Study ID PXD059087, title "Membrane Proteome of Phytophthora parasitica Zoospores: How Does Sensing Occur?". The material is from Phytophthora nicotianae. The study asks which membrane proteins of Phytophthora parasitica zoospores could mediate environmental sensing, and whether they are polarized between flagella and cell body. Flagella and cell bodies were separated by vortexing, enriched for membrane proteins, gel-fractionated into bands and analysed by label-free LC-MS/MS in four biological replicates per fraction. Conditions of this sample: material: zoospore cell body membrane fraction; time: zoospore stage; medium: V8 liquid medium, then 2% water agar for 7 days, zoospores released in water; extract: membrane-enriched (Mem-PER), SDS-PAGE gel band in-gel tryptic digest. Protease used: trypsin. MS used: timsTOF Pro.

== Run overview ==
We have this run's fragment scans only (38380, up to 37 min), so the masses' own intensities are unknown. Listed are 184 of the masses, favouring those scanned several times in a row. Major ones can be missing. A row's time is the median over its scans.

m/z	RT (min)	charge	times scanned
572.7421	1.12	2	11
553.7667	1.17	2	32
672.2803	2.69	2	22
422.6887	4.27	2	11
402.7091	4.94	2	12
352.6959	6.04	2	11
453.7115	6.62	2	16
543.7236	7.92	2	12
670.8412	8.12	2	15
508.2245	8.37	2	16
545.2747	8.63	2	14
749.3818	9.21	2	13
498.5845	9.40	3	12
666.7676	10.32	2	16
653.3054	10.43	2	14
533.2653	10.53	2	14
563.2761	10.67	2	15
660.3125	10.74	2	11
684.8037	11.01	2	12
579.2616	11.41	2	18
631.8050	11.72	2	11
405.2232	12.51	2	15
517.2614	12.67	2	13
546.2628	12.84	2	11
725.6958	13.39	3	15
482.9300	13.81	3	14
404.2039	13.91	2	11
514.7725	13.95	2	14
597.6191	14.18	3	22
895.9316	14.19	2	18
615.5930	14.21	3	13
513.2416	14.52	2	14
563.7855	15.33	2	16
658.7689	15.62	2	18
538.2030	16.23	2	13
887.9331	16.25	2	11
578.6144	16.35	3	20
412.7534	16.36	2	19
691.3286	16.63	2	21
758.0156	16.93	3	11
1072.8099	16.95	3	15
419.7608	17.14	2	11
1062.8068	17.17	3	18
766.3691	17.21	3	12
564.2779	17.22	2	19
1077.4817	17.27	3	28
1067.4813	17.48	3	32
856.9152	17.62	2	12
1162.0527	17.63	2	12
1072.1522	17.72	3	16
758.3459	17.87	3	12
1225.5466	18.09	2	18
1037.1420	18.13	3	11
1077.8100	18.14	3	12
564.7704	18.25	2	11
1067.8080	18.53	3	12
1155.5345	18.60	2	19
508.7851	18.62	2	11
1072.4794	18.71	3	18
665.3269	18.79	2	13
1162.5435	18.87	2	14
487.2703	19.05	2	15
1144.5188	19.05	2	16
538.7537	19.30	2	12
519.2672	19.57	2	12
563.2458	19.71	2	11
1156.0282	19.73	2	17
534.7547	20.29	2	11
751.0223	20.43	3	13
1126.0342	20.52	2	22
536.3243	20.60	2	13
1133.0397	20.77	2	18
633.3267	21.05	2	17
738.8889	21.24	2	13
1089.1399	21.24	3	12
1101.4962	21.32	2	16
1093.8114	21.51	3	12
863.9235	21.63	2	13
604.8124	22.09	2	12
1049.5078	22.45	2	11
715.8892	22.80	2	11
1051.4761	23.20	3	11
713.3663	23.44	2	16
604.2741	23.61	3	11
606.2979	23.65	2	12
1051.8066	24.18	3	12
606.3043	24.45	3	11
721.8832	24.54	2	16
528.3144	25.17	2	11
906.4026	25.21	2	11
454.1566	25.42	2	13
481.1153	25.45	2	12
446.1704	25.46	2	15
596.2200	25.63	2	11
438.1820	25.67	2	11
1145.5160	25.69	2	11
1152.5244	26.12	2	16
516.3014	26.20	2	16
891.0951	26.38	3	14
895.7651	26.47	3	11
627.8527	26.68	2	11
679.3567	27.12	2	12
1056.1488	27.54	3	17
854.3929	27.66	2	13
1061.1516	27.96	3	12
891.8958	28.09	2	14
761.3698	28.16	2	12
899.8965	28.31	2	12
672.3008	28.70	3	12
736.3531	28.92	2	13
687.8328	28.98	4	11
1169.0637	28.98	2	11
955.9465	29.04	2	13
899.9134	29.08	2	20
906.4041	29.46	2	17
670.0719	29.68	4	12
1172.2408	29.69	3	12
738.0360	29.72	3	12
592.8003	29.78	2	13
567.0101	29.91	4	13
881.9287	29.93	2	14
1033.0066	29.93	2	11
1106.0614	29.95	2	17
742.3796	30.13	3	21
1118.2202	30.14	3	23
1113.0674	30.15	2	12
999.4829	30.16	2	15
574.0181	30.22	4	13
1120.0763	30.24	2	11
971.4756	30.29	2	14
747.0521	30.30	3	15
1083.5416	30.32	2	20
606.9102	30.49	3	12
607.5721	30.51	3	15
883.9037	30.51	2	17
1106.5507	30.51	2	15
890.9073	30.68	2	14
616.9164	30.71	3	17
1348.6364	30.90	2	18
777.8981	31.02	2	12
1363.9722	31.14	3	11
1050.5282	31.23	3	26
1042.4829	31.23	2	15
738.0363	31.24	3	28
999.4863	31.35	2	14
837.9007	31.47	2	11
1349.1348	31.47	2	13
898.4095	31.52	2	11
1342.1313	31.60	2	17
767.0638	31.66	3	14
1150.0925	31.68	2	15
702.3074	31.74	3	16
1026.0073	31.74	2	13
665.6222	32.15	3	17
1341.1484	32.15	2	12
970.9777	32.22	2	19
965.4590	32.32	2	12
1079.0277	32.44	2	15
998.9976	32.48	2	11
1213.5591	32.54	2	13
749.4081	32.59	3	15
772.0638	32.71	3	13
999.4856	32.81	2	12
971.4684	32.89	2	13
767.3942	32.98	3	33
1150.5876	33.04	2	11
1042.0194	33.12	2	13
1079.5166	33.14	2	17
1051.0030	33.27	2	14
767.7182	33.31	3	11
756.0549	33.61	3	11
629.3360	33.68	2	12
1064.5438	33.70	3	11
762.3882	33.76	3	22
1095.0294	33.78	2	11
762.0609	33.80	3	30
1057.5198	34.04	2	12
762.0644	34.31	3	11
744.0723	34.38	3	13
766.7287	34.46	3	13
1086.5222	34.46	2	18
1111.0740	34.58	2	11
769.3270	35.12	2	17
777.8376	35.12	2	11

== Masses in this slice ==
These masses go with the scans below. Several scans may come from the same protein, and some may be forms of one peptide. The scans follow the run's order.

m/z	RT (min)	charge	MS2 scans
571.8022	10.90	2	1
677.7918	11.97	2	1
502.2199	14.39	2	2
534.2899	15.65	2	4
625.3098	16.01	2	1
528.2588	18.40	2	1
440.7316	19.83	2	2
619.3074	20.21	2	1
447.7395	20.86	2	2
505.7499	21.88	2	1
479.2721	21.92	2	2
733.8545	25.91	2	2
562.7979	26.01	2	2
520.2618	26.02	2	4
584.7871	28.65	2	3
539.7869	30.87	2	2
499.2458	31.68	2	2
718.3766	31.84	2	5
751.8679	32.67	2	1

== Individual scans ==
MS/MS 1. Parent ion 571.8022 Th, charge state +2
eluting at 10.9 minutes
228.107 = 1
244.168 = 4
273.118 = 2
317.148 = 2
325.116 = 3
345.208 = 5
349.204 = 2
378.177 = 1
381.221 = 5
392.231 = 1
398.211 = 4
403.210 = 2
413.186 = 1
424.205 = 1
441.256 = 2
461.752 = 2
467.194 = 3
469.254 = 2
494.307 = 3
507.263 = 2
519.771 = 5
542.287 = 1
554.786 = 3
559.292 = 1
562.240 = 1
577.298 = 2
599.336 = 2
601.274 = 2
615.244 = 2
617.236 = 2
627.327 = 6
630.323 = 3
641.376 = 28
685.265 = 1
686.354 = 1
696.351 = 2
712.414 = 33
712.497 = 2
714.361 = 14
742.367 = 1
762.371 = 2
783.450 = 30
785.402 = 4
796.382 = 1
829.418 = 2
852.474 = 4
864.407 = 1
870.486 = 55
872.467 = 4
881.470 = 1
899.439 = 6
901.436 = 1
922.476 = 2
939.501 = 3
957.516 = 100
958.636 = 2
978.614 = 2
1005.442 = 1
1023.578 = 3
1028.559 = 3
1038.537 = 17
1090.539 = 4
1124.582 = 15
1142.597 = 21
Fragment ions: y2 244.168, b3 273.118, internal ASSA 317.148, y3 381.221, y7++ 392.231, b5-H2O 413.186, internal AFLH 469.254, y4 494.307, y5 641.376, y6 712.414, b8 762.371, y7 783.450, y8-H2O 852.474, y8 870.486, b9 899.439, y9-H2O 939.501, y9 957.516, y10 1028.559, precursor 1142.597
Best hit: NASSAAFLHPK (99%)

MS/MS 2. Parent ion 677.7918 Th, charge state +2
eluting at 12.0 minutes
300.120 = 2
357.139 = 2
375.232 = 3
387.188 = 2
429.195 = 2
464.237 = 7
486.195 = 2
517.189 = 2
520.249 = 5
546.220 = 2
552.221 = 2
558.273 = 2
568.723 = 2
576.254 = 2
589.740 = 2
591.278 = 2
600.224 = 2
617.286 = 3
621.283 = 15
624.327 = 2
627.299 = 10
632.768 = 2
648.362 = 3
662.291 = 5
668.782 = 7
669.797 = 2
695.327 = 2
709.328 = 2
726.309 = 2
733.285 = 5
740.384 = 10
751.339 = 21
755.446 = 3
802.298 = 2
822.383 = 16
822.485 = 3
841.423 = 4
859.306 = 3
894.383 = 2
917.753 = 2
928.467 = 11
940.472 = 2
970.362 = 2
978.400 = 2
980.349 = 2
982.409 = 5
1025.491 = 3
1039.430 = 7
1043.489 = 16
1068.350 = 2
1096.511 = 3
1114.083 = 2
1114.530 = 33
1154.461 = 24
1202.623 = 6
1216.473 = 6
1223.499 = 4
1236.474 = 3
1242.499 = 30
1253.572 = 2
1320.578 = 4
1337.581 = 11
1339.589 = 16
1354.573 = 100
Fragment ions: y3 375.232, y10-H2O++ 568.723, precursor-H2O++ 668.782, b7 733.285, y6 751.339, b8-H2O 802.298, y7 822.383, b9 980.349, y8 982.409, y9 1039.430, y10 1154.461, precursor 1354.573
Best hit: LSN(+0.98)GC(+57.02)AESC(+57.02)LSR (99%)

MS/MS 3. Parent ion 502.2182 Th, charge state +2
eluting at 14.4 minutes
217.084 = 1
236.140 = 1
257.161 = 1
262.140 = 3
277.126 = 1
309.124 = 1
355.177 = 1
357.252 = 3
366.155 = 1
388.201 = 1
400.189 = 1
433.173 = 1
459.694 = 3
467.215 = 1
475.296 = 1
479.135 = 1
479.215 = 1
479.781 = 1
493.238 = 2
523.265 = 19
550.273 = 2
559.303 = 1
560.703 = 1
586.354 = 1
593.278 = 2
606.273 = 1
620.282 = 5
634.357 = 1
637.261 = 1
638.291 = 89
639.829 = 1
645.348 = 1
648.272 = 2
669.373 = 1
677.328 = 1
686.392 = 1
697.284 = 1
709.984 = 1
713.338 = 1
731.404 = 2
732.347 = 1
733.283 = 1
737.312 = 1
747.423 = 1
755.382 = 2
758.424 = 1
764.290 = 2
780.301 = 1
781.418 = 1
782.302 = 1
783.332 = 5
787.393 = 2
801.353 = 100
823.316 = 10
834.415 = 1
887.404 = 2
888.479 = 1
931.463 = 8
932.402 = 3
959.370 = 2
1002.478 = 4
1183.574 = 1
Fragment ions: y5++ 262.140, b3 366.155, y5 523.265, y6-H2O 620.282, y6 638.291, y7-H2O 783.332, y7 801.353, y8 932.402
Best hit: AMYN(+0.98)GGFSR (95%)

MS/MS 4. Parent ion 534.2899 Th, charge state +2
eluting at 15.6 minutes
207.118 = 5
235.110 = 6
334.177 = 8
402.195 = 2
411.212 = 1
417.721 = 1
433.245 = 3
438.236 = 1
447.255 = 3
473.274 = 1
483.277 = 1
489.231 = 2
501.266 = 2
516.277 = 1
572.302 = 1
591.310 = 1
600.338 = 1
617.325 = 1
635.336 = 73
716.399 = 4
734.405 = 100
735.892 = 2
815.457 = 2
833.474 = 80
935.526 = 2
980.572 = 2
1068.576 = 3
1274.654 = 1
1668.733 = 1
Fragment ions: b2 235.110, b3 334.177, b4 433.245, y5 447.255, b5-H2O 516.277, y7-H2O 617.325, y7 635.336, y8-H2O 716.399, y8 734.405, y9-H2O 815.457, y9 833.474
Best hit: SFVVTSGGVSK (90%)

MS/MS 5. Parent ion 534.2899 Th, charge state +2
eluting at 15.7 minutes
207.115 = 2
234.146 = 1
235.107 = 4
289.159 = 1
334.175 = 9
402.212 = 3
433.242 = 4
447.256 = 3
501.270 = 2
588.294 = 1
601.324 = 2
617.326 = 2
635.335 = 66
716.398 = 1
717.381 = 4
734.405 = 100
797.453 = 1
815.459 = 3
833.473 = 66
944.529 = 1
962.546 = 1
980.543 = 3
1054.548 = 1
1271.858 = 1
The same precursor as scan 4 and at about the same time. The peaks in common include that scan's b2, b3, b4, y5, y7, y8 and y9.
Fragment ions: a2 207.115, y2 234.146, b2 235.107, b3 334.175, b4 433.242, y5 447.256, y7-H2O 617.326, y7 635.335, y8-H2O 716.398, y8-NH3 717.381, y8 734.405, y9-H2O 815.459, y9 833.473, y10 980.543
Best hit: SFVVTSGGVSK (99%)

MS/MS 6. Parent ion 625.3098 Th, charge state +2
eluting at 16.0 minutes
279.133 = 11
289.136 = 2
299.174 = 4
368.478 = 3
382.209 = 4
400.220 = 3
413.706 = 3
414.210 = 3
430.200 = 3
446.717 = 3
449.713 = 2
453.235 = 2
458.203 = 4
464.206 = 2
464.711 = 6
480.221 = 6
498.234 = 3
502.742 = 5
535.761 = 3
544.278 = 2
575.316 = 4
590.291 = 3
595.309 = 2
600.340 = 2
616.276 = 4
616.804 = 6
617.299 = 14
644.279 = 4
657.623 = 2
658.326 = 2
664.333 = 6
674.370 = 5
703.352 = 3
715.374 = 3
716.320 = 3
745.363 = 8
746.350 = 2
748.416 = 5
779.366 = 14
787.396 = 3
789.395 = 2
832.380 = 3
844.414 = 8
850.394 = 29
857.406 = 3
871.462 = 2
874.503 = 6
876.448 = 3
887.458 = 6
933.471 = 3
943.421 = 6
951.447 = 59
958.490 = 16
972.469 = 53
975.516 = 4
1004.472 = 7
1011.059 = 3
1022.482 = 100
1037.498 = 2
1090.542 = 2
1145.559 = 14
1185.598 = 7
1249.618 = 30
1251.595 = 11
Fragment ions: b3 299.174, b4-H2O 382.209, b4 400.220, y4 480.221, y10-H2O++ 502.742, y6-CH4SO 600.340, precursor-NH3++ 616.804, y6 664.333, y7 779.366, y8-H2O 832.380, y8 850.394, y9 951.447, y10-CH4SO 958.490, y10-H2O 1004.472, y10 1022.482, precursor 1249.618
Best hit: NIATADALEGM(+15.99)K (99%)

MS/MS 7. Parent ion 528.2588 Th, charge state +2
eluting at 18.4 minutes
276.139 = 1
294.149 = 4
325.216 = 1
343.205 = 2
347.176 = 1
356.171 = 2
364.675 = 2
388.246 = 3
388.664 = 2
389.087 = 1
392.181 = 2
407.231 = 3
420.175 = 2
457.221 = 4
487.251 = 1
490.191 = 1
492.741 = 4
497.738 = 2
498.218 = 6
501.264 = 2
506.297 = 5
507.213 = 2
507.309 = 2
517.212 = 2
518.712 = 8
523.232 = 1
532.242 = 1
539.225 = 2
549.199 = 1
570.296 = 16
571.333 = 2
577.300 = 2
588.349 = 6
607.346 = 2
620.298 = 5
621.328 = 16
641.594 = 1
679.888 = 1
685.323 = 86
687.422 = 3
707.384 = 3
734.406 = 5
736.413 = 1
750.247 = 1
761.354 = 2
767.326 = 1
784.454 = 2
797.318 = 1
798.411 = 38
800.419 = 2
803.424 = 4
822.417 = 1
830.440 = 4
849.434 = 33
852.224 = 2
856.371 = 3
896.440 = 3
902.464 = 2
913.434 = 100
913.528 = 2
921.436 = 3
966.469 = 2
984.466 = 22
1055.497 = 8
Fragment ions: y2-H2O 276.139, y2 294.149, internal IDY 392.181, y3 407.231, y7++ 457.221, y8++ 492.741, y4-CH4SO 506.297, y4 570.296, y5-CH4SO 621.328, y5 685.323, y6-CH4SO 734.406, y6 798.411, y7-CH4SO 849.434, y7 913.434, y8-H2O 966.469, y8 984.466
Best hit: AADIDYLM(+15.99)K (99%)

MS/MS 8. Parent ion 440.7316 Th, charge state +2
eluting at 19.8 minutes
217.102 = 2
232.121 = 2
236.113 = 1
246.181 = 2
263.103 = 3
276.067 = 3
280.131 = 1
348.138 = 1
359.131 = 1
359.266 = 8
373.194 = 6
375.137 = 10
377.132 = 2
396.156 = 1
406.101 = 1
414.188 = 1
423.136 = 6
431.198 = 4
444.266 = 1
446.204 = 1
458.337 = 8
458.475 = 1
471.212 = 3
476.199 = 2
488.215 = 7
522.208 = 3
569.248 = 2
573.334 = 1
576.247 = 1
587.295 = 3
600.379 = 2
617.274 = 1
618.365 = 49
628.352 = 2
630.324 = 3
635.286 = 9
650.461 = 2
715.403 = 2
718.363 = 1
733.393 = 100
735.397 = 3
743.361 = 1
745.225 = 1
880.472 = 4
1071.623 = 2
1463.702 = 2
Fragment ions: y2 246.181, b2 263.103, internal DC(+57.02) 276.067, y3 359.266, internal C(+57.02)VL 373.194, internal DC(+57.02)V 375.137, b3 423.136, y4 458.337, internal DC(+57.02)VL 488.215, b4 522.208, b5-H2O 617.274, y5 618.365, b5 635.286, y6 733.393
Best hit: FDC(+57.02)VLVK (99%)

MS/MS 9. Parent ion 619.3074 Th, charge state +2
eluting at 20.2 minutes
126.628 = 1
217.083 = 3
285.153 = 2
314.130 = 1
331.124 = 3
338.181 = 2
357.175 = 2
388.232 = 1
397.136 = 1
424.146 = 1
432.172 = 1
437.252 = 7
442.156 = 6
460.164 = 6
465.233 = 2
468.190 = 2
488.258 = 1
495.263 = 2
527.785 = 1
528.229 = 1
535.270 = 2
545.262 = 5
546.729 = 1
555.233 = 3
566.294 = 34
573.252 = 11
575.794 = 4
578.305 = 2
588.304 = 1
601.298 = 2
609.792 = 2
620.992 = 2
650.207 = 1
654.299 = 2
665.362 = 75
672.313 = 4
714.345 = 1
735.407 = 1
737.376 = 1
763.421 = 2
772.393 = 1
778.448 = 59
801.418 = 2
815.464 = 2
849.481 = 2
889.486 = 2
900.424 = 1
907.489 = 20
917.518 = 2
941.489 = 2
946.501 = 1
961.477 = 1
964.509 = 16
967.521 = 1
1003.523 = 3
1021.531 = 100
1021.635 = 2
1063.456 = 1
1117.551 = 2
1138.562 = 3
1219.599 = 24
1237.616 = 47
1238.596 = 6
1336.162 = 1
Fragment ions: b2 217.083, b4 331.124, y2 338.181, internal GGEI 357.175, a5 432.172, y3 437.252, b5-H2O 442.156, b5 460.164, b6-H2O 555.233, y4 566.294, b6 573.252, y10++ 575.794, b7-H2O 654.299, y5 665.362, b7 672.313, y6 778.448, y7-H2O 889.486, b9 900.424, y7 907.489, y8-H2O 946.501, y8 964.509, y9-H2O 1003.523, y9 1021.531
Best hit: SEGGEIVEVYR (99%)

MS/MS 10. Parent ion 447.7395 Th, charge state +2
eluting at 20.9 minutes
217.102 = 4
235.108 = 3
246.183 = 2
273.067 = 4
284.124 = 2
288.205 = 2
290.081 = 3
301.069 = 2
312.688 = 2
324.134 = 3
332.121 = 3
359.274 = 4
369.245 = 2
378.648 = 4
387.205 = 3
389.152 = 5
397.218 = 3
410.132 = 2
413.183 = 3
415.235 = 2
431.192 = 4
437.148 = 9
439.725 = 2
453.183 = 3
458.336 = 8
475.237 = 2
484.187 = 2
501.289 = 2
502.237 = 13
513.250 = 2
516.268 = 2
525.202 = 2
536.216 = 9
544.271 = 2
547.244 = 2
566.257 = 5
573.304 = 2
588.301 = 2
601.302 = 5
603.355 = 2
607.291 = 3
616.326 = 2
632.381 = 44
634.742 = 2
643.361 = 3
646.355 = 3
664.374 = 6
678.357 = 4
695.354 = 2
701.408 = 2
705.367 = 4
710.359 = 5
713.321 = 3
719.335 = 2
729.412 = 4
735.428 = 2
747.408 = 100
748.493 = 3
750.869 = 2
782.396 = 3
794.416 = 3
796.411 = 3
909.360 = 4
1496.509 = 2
Compared with scan 8, this peptide measures about 14.02 Da heavier. Shared peaks include that scan's y2 and y4. Moved by the same mass: scan 8's b3 to 437.148, b4 to 536.216, y5 to 632.381, y6 to 747.408.
Fragment ions: a2 235.108, y2 246.183, internal DC(+71.04) 290.081, internal C(+71.04)VL 387.205, internal DC(+71.04)V 389.152, b3 437.148, y4 458.336, internal DC(+71.04)VL 502.237, b4 536.216, y5 632.381, y6 747.408
Best hit: FDC(+71.04)VLVK (90%)

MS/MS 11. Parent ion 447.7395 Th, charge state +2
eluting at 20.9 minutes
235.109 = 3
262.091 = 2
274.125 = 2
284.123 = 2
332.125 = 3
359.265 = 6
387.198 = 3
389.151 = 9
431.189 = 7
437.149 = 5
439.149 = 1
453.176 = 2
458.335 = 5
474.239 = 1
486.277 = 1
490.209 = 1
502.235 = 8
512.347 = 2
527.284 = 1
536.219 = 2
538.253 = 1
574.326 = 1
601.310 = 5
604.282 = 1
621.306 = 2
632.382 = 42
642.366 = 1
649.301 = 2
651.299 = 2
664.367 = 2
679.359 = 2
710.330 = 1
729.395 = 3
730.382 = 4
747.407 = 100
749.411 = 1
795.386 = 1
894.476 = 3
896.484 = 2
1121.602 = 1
The same precursor as scan 10 and at about the same time. Shared peaks include that scan's b3, b4, y4, y5 and y6.
Fragment ions: a2 235.109, y3 359.265, internal DC(+71.04)V 389.151, b3 437.149, y4 458.335, internal C(+71.04)VLV 486.277, internal DC(+71.04)VL 502.235, b4 536.219, a5 621.306, y5 632.382, b5 649.301, y6-H2O 729.395, y6-NH3 730.382, y6 747.407, precursor 894.476
Best hit: FDC(+71.04)VLVK (90%)

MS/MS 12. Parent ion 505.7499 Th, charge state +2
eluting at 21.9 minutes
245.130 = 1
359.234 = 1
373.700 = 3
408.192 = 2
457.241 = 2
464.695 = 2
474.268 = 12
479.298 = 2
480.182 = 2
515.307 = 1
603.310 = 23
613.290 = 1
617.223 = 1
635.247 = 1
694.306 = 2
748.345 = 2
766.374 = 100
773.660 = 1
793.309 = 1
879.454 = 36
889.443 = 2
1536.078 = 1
Fragment ions: b2 245.130, y3 359.234, b3 408.192, y4-NH3 457.241, y4 474.268, y5 603.310, y6 766.374, y7 879.454
Best hit: MLYEDAIR (99%)

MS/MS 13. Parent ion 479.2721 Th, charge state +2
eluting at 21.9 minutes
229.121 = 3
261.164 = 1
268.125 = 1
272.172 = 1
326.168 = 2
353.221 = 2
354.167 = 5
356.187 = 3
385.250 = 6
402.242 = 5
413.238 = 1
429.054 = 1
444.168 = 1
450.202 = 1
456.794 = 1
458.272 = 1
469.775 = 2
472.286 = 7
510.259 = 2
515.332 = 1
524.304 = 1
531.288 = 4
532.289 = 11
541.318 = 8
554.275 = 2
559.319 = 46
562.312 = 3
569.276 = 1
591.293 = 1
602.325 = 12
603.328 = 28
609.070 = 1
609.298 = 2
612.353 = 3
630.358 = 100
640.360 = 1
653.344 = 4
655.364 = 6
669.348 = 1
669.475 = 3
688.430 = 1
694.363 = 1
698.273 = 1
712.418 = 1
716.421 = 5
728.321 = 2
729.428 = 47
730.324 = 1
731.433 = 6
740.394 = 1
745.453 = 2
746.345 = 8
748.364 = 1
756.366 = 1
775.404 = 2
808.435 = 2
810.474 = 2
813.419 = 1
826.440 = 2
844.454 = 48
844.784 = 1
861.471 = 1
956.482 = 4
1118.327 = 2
Fragment ions: b2 229.121, y2 272.172, y3 385.250, y4 472.286, y5-H2O 541.318, y5 559.319, y6-H2O 612.353, y6 630.358, y7 729.428, y8-H2O 826.440, y8 844.454
Best hit: LDVASSLPR (99%)

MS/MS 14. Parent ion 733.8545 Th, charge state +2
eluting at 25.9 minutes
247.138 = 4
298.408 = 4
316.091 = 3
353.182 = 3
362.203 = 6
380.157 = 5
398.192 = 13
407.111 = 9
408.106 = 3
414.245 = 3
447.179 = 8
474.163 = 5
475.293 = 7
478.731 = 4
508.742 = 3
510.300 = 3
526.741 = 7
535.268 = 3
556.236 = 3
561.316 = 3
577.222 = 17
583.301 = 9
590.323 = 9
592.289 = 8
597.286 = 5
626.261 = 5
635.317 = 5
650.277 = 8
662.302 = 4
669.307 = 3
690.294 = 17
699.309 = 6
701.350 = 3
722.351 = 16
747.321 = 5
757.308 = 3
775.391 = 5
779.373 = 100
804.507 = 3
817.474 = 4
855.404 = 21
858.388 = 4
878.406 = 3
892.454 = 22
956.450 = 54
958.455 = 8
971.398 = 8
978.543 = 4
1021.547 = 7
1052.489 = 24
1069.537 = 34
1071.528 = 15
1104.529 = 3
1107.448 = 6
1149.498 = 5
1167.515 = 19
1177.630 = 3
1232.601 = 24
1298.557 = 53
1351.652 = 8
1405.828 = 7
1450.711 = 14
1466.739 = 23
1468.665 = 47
Fragment ions: b3-H2O 380.157, y8++ 478.731, y4 510.300, y9++ 535.268, y7 855.404, y8 956.450, b9-H2O 1052.489, y9 1069.537, y10 1232.601
Best hit: FSYITGC(+57.02)QIYSK (90%)

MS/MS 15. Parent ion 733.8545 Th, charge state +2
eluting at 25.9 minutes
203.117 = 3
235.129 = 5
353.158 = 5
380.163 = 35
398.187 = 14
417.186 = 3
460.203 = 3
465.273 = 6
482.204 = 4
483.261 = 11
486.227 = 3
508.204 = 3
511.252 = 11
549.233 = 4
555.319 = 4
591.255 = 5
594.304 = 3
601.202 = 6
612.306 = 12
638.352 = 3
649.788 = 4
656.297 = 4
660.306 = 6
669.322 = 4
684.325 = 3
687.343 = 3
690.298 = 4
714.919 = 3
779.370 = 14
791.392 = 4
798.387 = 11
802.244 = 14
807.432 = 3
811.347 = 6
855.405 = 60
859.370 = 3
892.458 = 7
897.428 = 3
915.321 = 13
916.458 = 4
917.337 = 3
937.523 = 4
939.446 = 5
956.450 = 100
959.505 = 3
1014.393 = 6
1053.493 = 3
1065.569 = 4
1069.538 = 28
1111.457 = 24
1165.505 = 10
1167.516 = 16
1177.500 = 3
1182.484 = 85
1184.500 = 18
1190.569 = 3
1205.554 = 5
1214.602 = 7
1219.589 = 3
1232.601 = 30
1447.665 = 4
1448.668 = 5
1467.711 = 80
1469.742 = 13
Same precursor as scan 14 and at about the same time. Recurring here: scan 14's y7, y8, y9 and y10.
Fragment ions: b3-H2O 380.163, a4 483.261, b4 511.252, b5-H2O 594.304, b5 612.306, y5 638.352, b6 669.322, y6 798.387, b7-H2O 811.347, y7 855.405, y8 956.450, y9 1069.538, y10-H2O 1214.602, y10 1232.601
Best hit: FSYITGC(+57.02)QIYSK (99%)

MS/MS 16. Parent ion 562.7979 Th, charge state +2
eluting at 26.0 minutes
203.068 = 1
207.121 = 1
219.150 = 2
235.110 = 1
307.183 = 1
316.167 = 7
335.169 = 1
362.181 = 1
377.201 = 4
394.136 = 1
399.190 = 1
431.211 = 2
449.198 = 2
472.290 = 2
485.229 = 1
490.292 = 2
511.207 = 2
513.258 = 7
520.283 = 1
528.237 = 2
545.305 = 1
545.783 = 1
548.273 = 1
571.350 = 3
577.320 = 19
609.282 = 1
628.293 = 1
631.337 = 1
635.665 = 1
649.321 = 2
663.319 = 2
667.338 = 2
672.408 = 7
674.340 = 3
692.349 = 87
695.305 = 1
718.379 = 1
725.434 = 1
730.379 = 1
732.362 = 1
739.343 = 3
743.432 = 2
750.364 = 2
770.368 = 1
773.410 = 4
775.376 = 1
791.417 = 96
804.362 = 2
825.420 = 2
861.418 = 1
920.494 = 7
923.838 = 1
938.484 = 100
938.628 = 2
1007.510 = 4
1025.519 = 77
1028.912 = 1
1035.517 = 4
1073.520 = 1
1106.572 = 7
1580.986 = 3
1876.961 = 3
Fragment ions: internal DS 203.068, internal SF 235.110, b3-H2O 316.167, y3 377.201, y4 490.292, y9++ 513.258, b5 548.273, y5 577.320, y6-H2O 674.340, y6 692.349, b7-H2O 730.379, y7-H2O 773.410, y7 791.417, y8 938.484, y9-H2O 1007.510, y9 1025.519
Best hit: VSFVDSITEK (99%)

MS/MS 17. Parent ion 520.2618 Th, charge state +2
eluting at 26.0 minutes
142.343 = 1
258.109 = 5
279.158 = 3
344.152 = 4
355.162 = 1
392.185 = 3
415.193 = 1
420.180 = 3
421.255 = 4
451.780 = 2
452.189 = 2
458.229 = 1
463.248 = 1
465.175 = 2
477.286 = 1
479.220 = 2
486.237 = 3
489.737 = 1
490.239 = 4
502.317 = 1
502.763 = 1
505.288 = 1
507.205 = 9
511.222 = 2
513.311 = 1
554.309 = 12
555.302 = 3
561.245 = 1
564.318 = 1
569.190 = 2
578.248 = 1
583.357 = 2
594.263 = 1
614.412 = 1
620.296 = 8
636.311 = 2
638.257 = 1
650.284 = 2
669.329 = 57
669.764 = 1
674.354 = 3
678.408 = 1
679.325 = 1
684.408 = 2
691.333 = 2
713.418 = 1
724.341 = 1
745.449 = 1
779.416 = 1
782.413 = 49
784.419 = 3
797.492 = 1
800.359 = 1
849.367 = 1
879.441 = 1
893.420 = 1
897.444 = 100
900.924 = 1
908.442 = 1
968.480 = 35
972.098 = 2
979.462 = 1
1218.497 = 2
Compared with scan 7, the neutral mass is about 15.99 Da lighter. Shifted by that mass: that scan's y4 to 554.309, y5 to 669.329, y6 to 782.413, y7 to 897.444, y8 to 968.480.
Fragment ions: b3 258.109, internal IDY 392.185, y4 554.309, y5 669.329, y6 782.413, y7-H2O 879.441, b8 893.420, y7 897.444, y8 968.480
Best hit: AADIDYLMK (99%)

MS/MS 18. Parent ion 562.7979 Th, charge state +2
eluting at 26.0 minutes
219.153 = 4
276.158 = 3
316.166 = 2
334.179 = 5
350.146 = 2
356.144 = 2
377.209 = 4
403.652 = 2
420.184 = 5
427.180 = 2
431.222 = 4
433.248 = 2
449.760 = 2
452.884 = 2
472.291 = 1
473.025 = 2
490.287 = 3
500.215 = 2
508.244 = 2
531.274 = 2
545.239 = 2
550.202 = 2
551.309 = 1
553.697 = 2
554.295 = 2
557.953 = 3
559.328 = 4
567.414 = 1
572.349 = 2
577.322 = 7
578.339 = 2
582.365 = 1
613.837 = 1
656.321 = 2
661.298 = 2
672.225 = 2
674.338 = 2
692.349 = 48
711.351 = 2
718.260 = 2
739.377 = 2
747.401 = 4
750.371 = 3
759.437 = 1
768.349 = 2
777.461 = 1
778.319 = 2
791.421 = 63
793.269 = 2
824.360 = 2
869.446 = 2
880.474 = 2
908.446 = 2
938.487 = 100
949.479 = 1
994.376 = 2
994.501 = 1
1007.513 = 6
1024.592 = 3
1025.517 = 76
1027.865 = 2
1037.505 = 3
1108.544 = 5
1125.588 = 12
Same precursor as scan 16 and at about the same time. The peaks in common include scan 16's y3, y4, y5, y6, y7, y8 and y9.
Fragment ions: y2 276.158, b3-H2O 316.166, b3 334.179, y3 377.209, b4 433.248, y4 490.287, y5 577.322, y6-H2O 674.338, y6 692.349, y7 791.421, y8 938.487, y9-H2O 1007.513, y9 1025.517
Best hit: VSFVDSITEK (99%)

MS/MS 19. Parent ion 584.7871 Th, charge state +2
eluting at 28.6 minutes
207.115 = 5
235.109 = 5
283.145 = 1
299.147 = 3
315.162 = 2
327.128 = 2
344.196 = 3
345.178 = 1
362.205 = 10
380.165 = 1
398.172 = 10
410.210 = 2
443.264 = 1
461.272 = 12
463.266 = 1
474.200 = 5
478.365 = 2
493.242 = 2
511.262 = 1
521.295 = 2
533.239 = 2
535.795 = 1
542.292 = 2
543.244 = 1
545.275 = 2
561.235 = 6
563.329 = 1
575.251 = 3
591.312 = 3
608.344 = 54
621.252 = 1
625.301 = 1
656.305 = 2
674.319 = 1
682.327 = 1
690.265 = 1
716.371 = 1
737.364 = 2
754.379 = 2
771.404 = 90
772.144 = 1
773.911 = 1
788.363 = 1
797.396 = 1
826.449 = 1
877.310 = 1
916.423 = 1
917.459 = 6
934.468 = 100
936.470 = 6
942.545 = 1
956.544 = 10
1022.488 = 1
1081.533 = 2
Fragment ions: a2 207.115, b2 235.109, y3-H2O 344.196, y3-NH3 345.178, y3 362.205, b3-H2O 380.165, b3 398.172, internal YFV 410.210, y4-H2O 443.264, y4 461.272, internal FYY 474.200, a4 533.239, b4 561.235, y5-NH3 591.312, y5 608.344, y6-NH3 754.379, y6 771.404, y7 934.468, y8 1081.533
Best hit: SFYYFVTNK (99%)

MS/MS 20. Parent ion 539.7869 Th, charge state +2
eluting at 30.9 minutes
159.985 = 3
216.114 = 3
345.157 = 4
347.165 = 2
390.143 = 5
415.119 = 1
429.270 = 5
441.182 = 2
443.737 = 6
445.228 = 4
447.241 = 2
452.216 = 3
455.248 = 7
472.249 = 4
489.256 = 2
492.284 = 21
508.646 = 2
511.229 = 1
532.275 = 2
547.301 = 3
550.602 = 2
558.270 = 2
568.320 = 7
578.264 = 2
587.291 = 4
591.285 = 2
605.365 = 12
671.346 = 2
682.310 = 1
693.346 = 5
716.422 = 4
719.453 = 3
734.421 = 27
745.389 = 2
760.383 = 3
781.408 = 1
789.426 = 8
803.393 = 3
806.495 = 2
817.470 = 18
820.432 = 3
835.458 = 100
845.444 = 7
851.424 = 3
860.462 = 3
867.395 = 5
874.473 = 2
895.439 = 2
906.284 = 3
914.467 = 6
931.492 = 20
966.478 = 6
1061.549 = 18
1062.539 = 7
Fragment ions: a2 216.114, b3 345.157, internal TELT 445.228, y4 492.284, b5 587.291, y5 605.365, y6 734.421, y7 835.458
Best hit: GWTELTIMK (60%); or anything else (40%)

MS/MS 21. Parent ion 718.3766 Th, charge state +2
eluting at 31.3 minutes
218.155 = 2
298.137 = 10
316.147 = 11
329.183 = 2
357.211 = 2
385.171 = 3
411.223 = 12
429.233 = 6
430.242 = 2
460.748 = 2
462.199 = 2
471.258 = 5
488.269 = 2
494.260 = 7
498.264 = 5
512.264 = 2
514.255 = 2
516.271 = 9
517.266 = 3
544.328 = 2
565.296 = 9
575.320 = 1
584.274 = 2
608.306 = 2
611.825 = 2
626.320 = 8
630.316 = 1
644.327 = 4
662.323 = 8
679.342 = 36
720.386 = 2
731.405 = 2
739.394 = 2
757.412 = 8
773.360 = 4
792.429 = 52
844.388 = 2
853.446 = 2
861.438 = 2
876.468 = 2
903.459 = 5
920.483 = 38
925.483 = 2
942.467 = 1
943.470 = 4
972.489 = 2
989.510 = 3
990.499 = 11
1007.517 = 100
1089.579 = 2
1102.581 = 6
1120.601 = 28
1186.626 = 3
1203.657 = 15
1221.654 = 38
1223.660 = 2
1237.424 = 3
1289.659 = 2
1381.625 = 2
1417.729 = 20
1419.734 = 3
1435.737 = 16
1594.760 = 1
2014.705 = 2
Fragment ions: b3-H2O 298.137, b3 316.147, y3-H2O 329.183, b4-H2O 411.223, b4 429.233, y8++ 460.748, internal NAFE 462.199, a5 488.269, y4 494.260, b5-H2O 498.264, b5 516.271, y5 565.296, b6-H2O 626.320, b6 644.327, y6-NH3 662.323, y6 679.342, b7-H2O 739.394, b7 757.412, y7 792.429, b8-H2O 853.446, y8-NH3 903.459, y8 920.483, y9-H2O 989.510, y9-NH3 990.499, y9 1007.517, b10 1089.579, y10-H2O 1102.581, y10 1120.601, y11-H2O 1203.657, y11 1221.654, b12 1289.659, precursor 1435.737
Best hit: DVTLSQINAFEAK (99%)

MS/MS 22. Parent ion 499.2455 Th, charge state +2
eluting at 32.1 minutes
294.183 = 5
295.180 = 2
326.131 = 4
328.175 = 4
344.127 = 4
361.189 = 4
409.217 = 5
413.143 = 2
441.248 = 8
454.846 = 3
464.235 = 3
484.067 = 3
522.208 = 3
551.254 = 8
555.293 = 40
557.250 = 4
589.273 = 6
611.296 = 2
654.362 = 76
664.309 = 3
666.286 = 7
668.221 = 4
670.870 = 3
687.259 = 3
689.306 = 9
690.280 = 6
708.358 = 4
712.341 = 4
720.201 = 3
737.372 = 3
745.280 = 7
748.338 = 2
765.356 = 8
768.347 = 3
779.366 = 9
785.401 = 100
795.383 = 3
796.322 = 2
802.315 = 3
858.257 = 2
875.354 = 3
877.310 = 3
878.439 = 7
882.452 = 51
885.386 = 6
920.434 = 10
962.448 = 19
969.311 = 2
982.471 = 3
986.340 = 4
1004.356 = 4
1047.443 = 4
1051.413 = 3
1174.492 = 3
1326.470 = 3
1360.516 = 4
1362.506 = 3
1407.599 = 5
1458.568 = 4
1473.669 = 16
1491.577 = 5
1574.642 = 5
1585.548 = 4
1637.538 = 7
Fragment ions: y2 294.183, b3 344.127, internal VNF 361.189, y3 441.248, y4 555.293, y5 654.362, y6 785.401, y7 882.452
Best hit: DPMVNFFK (99%)

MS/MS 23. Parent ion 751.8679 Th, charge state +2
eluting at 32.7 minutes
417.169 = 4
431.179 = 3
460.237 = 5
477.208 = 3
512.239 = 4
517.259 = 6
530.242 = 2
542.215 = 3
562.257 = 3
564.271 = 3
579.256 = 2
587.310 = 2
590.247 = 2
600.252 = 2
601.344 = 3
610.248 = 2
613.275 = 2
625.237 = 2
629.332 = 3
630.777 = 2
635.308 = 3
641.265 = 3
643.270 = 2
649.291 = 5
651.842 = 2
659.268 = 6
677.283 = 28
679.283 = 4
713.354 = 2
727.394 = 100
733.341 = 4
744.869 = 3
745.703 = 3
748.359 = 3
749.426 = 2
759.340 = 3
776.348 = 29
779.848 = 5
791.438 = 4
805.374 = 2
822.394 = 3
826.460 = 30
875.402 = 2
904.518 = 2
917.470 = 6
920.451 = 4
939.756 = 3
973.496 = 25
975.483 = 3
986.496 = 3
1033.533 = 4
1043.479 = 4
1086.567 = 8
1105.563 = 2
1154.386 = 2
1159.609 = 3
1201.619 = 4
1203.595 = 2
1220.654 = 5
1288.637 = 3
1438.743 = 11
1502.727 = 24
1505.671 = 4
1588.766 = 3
Fragment ions: b4 417.169, y4 460.237, b5-H2O 512.239, y5 517.259, b5 530.242, a6 649.291, b6-H2O 659.268, b6 677.283, y7 727.394, a7 748.359, b7 776.348, y8 826.460, y9 973.496, b9 986.496, y10 1086.567, y11 1201.619
Best hit: SDVDLM(+15.99)VPLGPMGR (99%)

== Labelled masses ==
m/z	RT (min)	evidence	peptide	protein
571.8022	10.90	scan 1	NASSAAFLHPK	1,3-beta-glucan synthase (W2N3C9)
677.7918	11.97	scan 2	LSN(+0.98)GC(+57.02)AESC(+57.02)LSR	1,3-beta-glucan synthase (W2N3C9)
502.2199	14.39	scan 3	AMYN(+0.98)GGFSR	1,3-beta-glucan synthase (W2N3C9)
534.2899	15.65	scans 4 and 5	SFVVTSGGVSK	1,3-beta-glucan synthase (W2N3C9)
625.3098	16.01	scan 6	NIATADALEGM(+15.99)K	1,3-beta-glucan synthase (W2N3C9)
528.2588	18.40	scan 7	AADIDYLM(+15.99)K	1,3-beta-glucan synthase (W2N3C9)
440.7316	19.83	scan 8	FDC(+57.02)VLVK	1,3-beta-glucan synthase (W2N3C9)
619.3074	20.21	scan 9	SEGGEIVEVYR	1,3-beta-glucan synthase (W2N3C9)
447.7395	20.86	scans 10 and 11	FDC(+71.04)VLVK	1,3-beta-glucan synthase (W2N3C9)
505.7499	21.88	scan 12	MLYEDAIR	1,3-beta-glucan synthase (W2N3C9)
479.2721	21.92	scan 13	LDVASSLPR	1,3-beta-glucan synthase (W2N3C9)
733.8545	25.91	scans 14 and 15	FSYITGC(+57.02)QIYSK	1,3-beta-glucan synthase (W2N3C9)
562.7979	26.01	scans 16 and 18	VSFVDSITEK	1,3-beta-glucan synthase (W2N3C9)
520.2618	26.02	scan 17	AADIDYLMK	1,3-beta-glucan synthase (W2N3C9)
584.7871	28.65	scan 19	SFYYFVTNK	1,3-beta-glucan synthase (W2N3C9)
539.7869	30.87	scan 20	GWTELTIMK (uncertain)	1,3-beta-glucan synthase (W2N3C9), if the peptide is right
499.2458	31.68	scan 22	DPMVNFFK	1,3-beta-glucan synthase (W2N3C9)
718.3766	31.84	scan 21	DVTLSQINAFEAK	1,3-beta-glucan synthase (W2N3C9)
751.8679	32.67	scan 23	SDVDLM(+15.99)VPLGPMGR	1,3-beta-glucan synthase (W2N3C9)

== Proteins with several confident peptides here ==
- Scans 1, 2, 3, 4, 5, 6, 7, 8, 9, 10, 11, 12, 13, 14, 15, 16, 17, 18, 19, 21, 22 and 23: 16 peptides of 1,3-beta-glucan synthase (L914_12095, W2N3C9). These scans cover residues 664-675, 855-863, 993-1000, 1030-1041, 1050-1058, 1065-1074, 1083-1100, 1215-1225, 1262-1286, 1434-1441, 1568-1578, 1587-1600, 1763-1771 and 1819-1827 of its 2447 residues. Scan 20 may belong here too.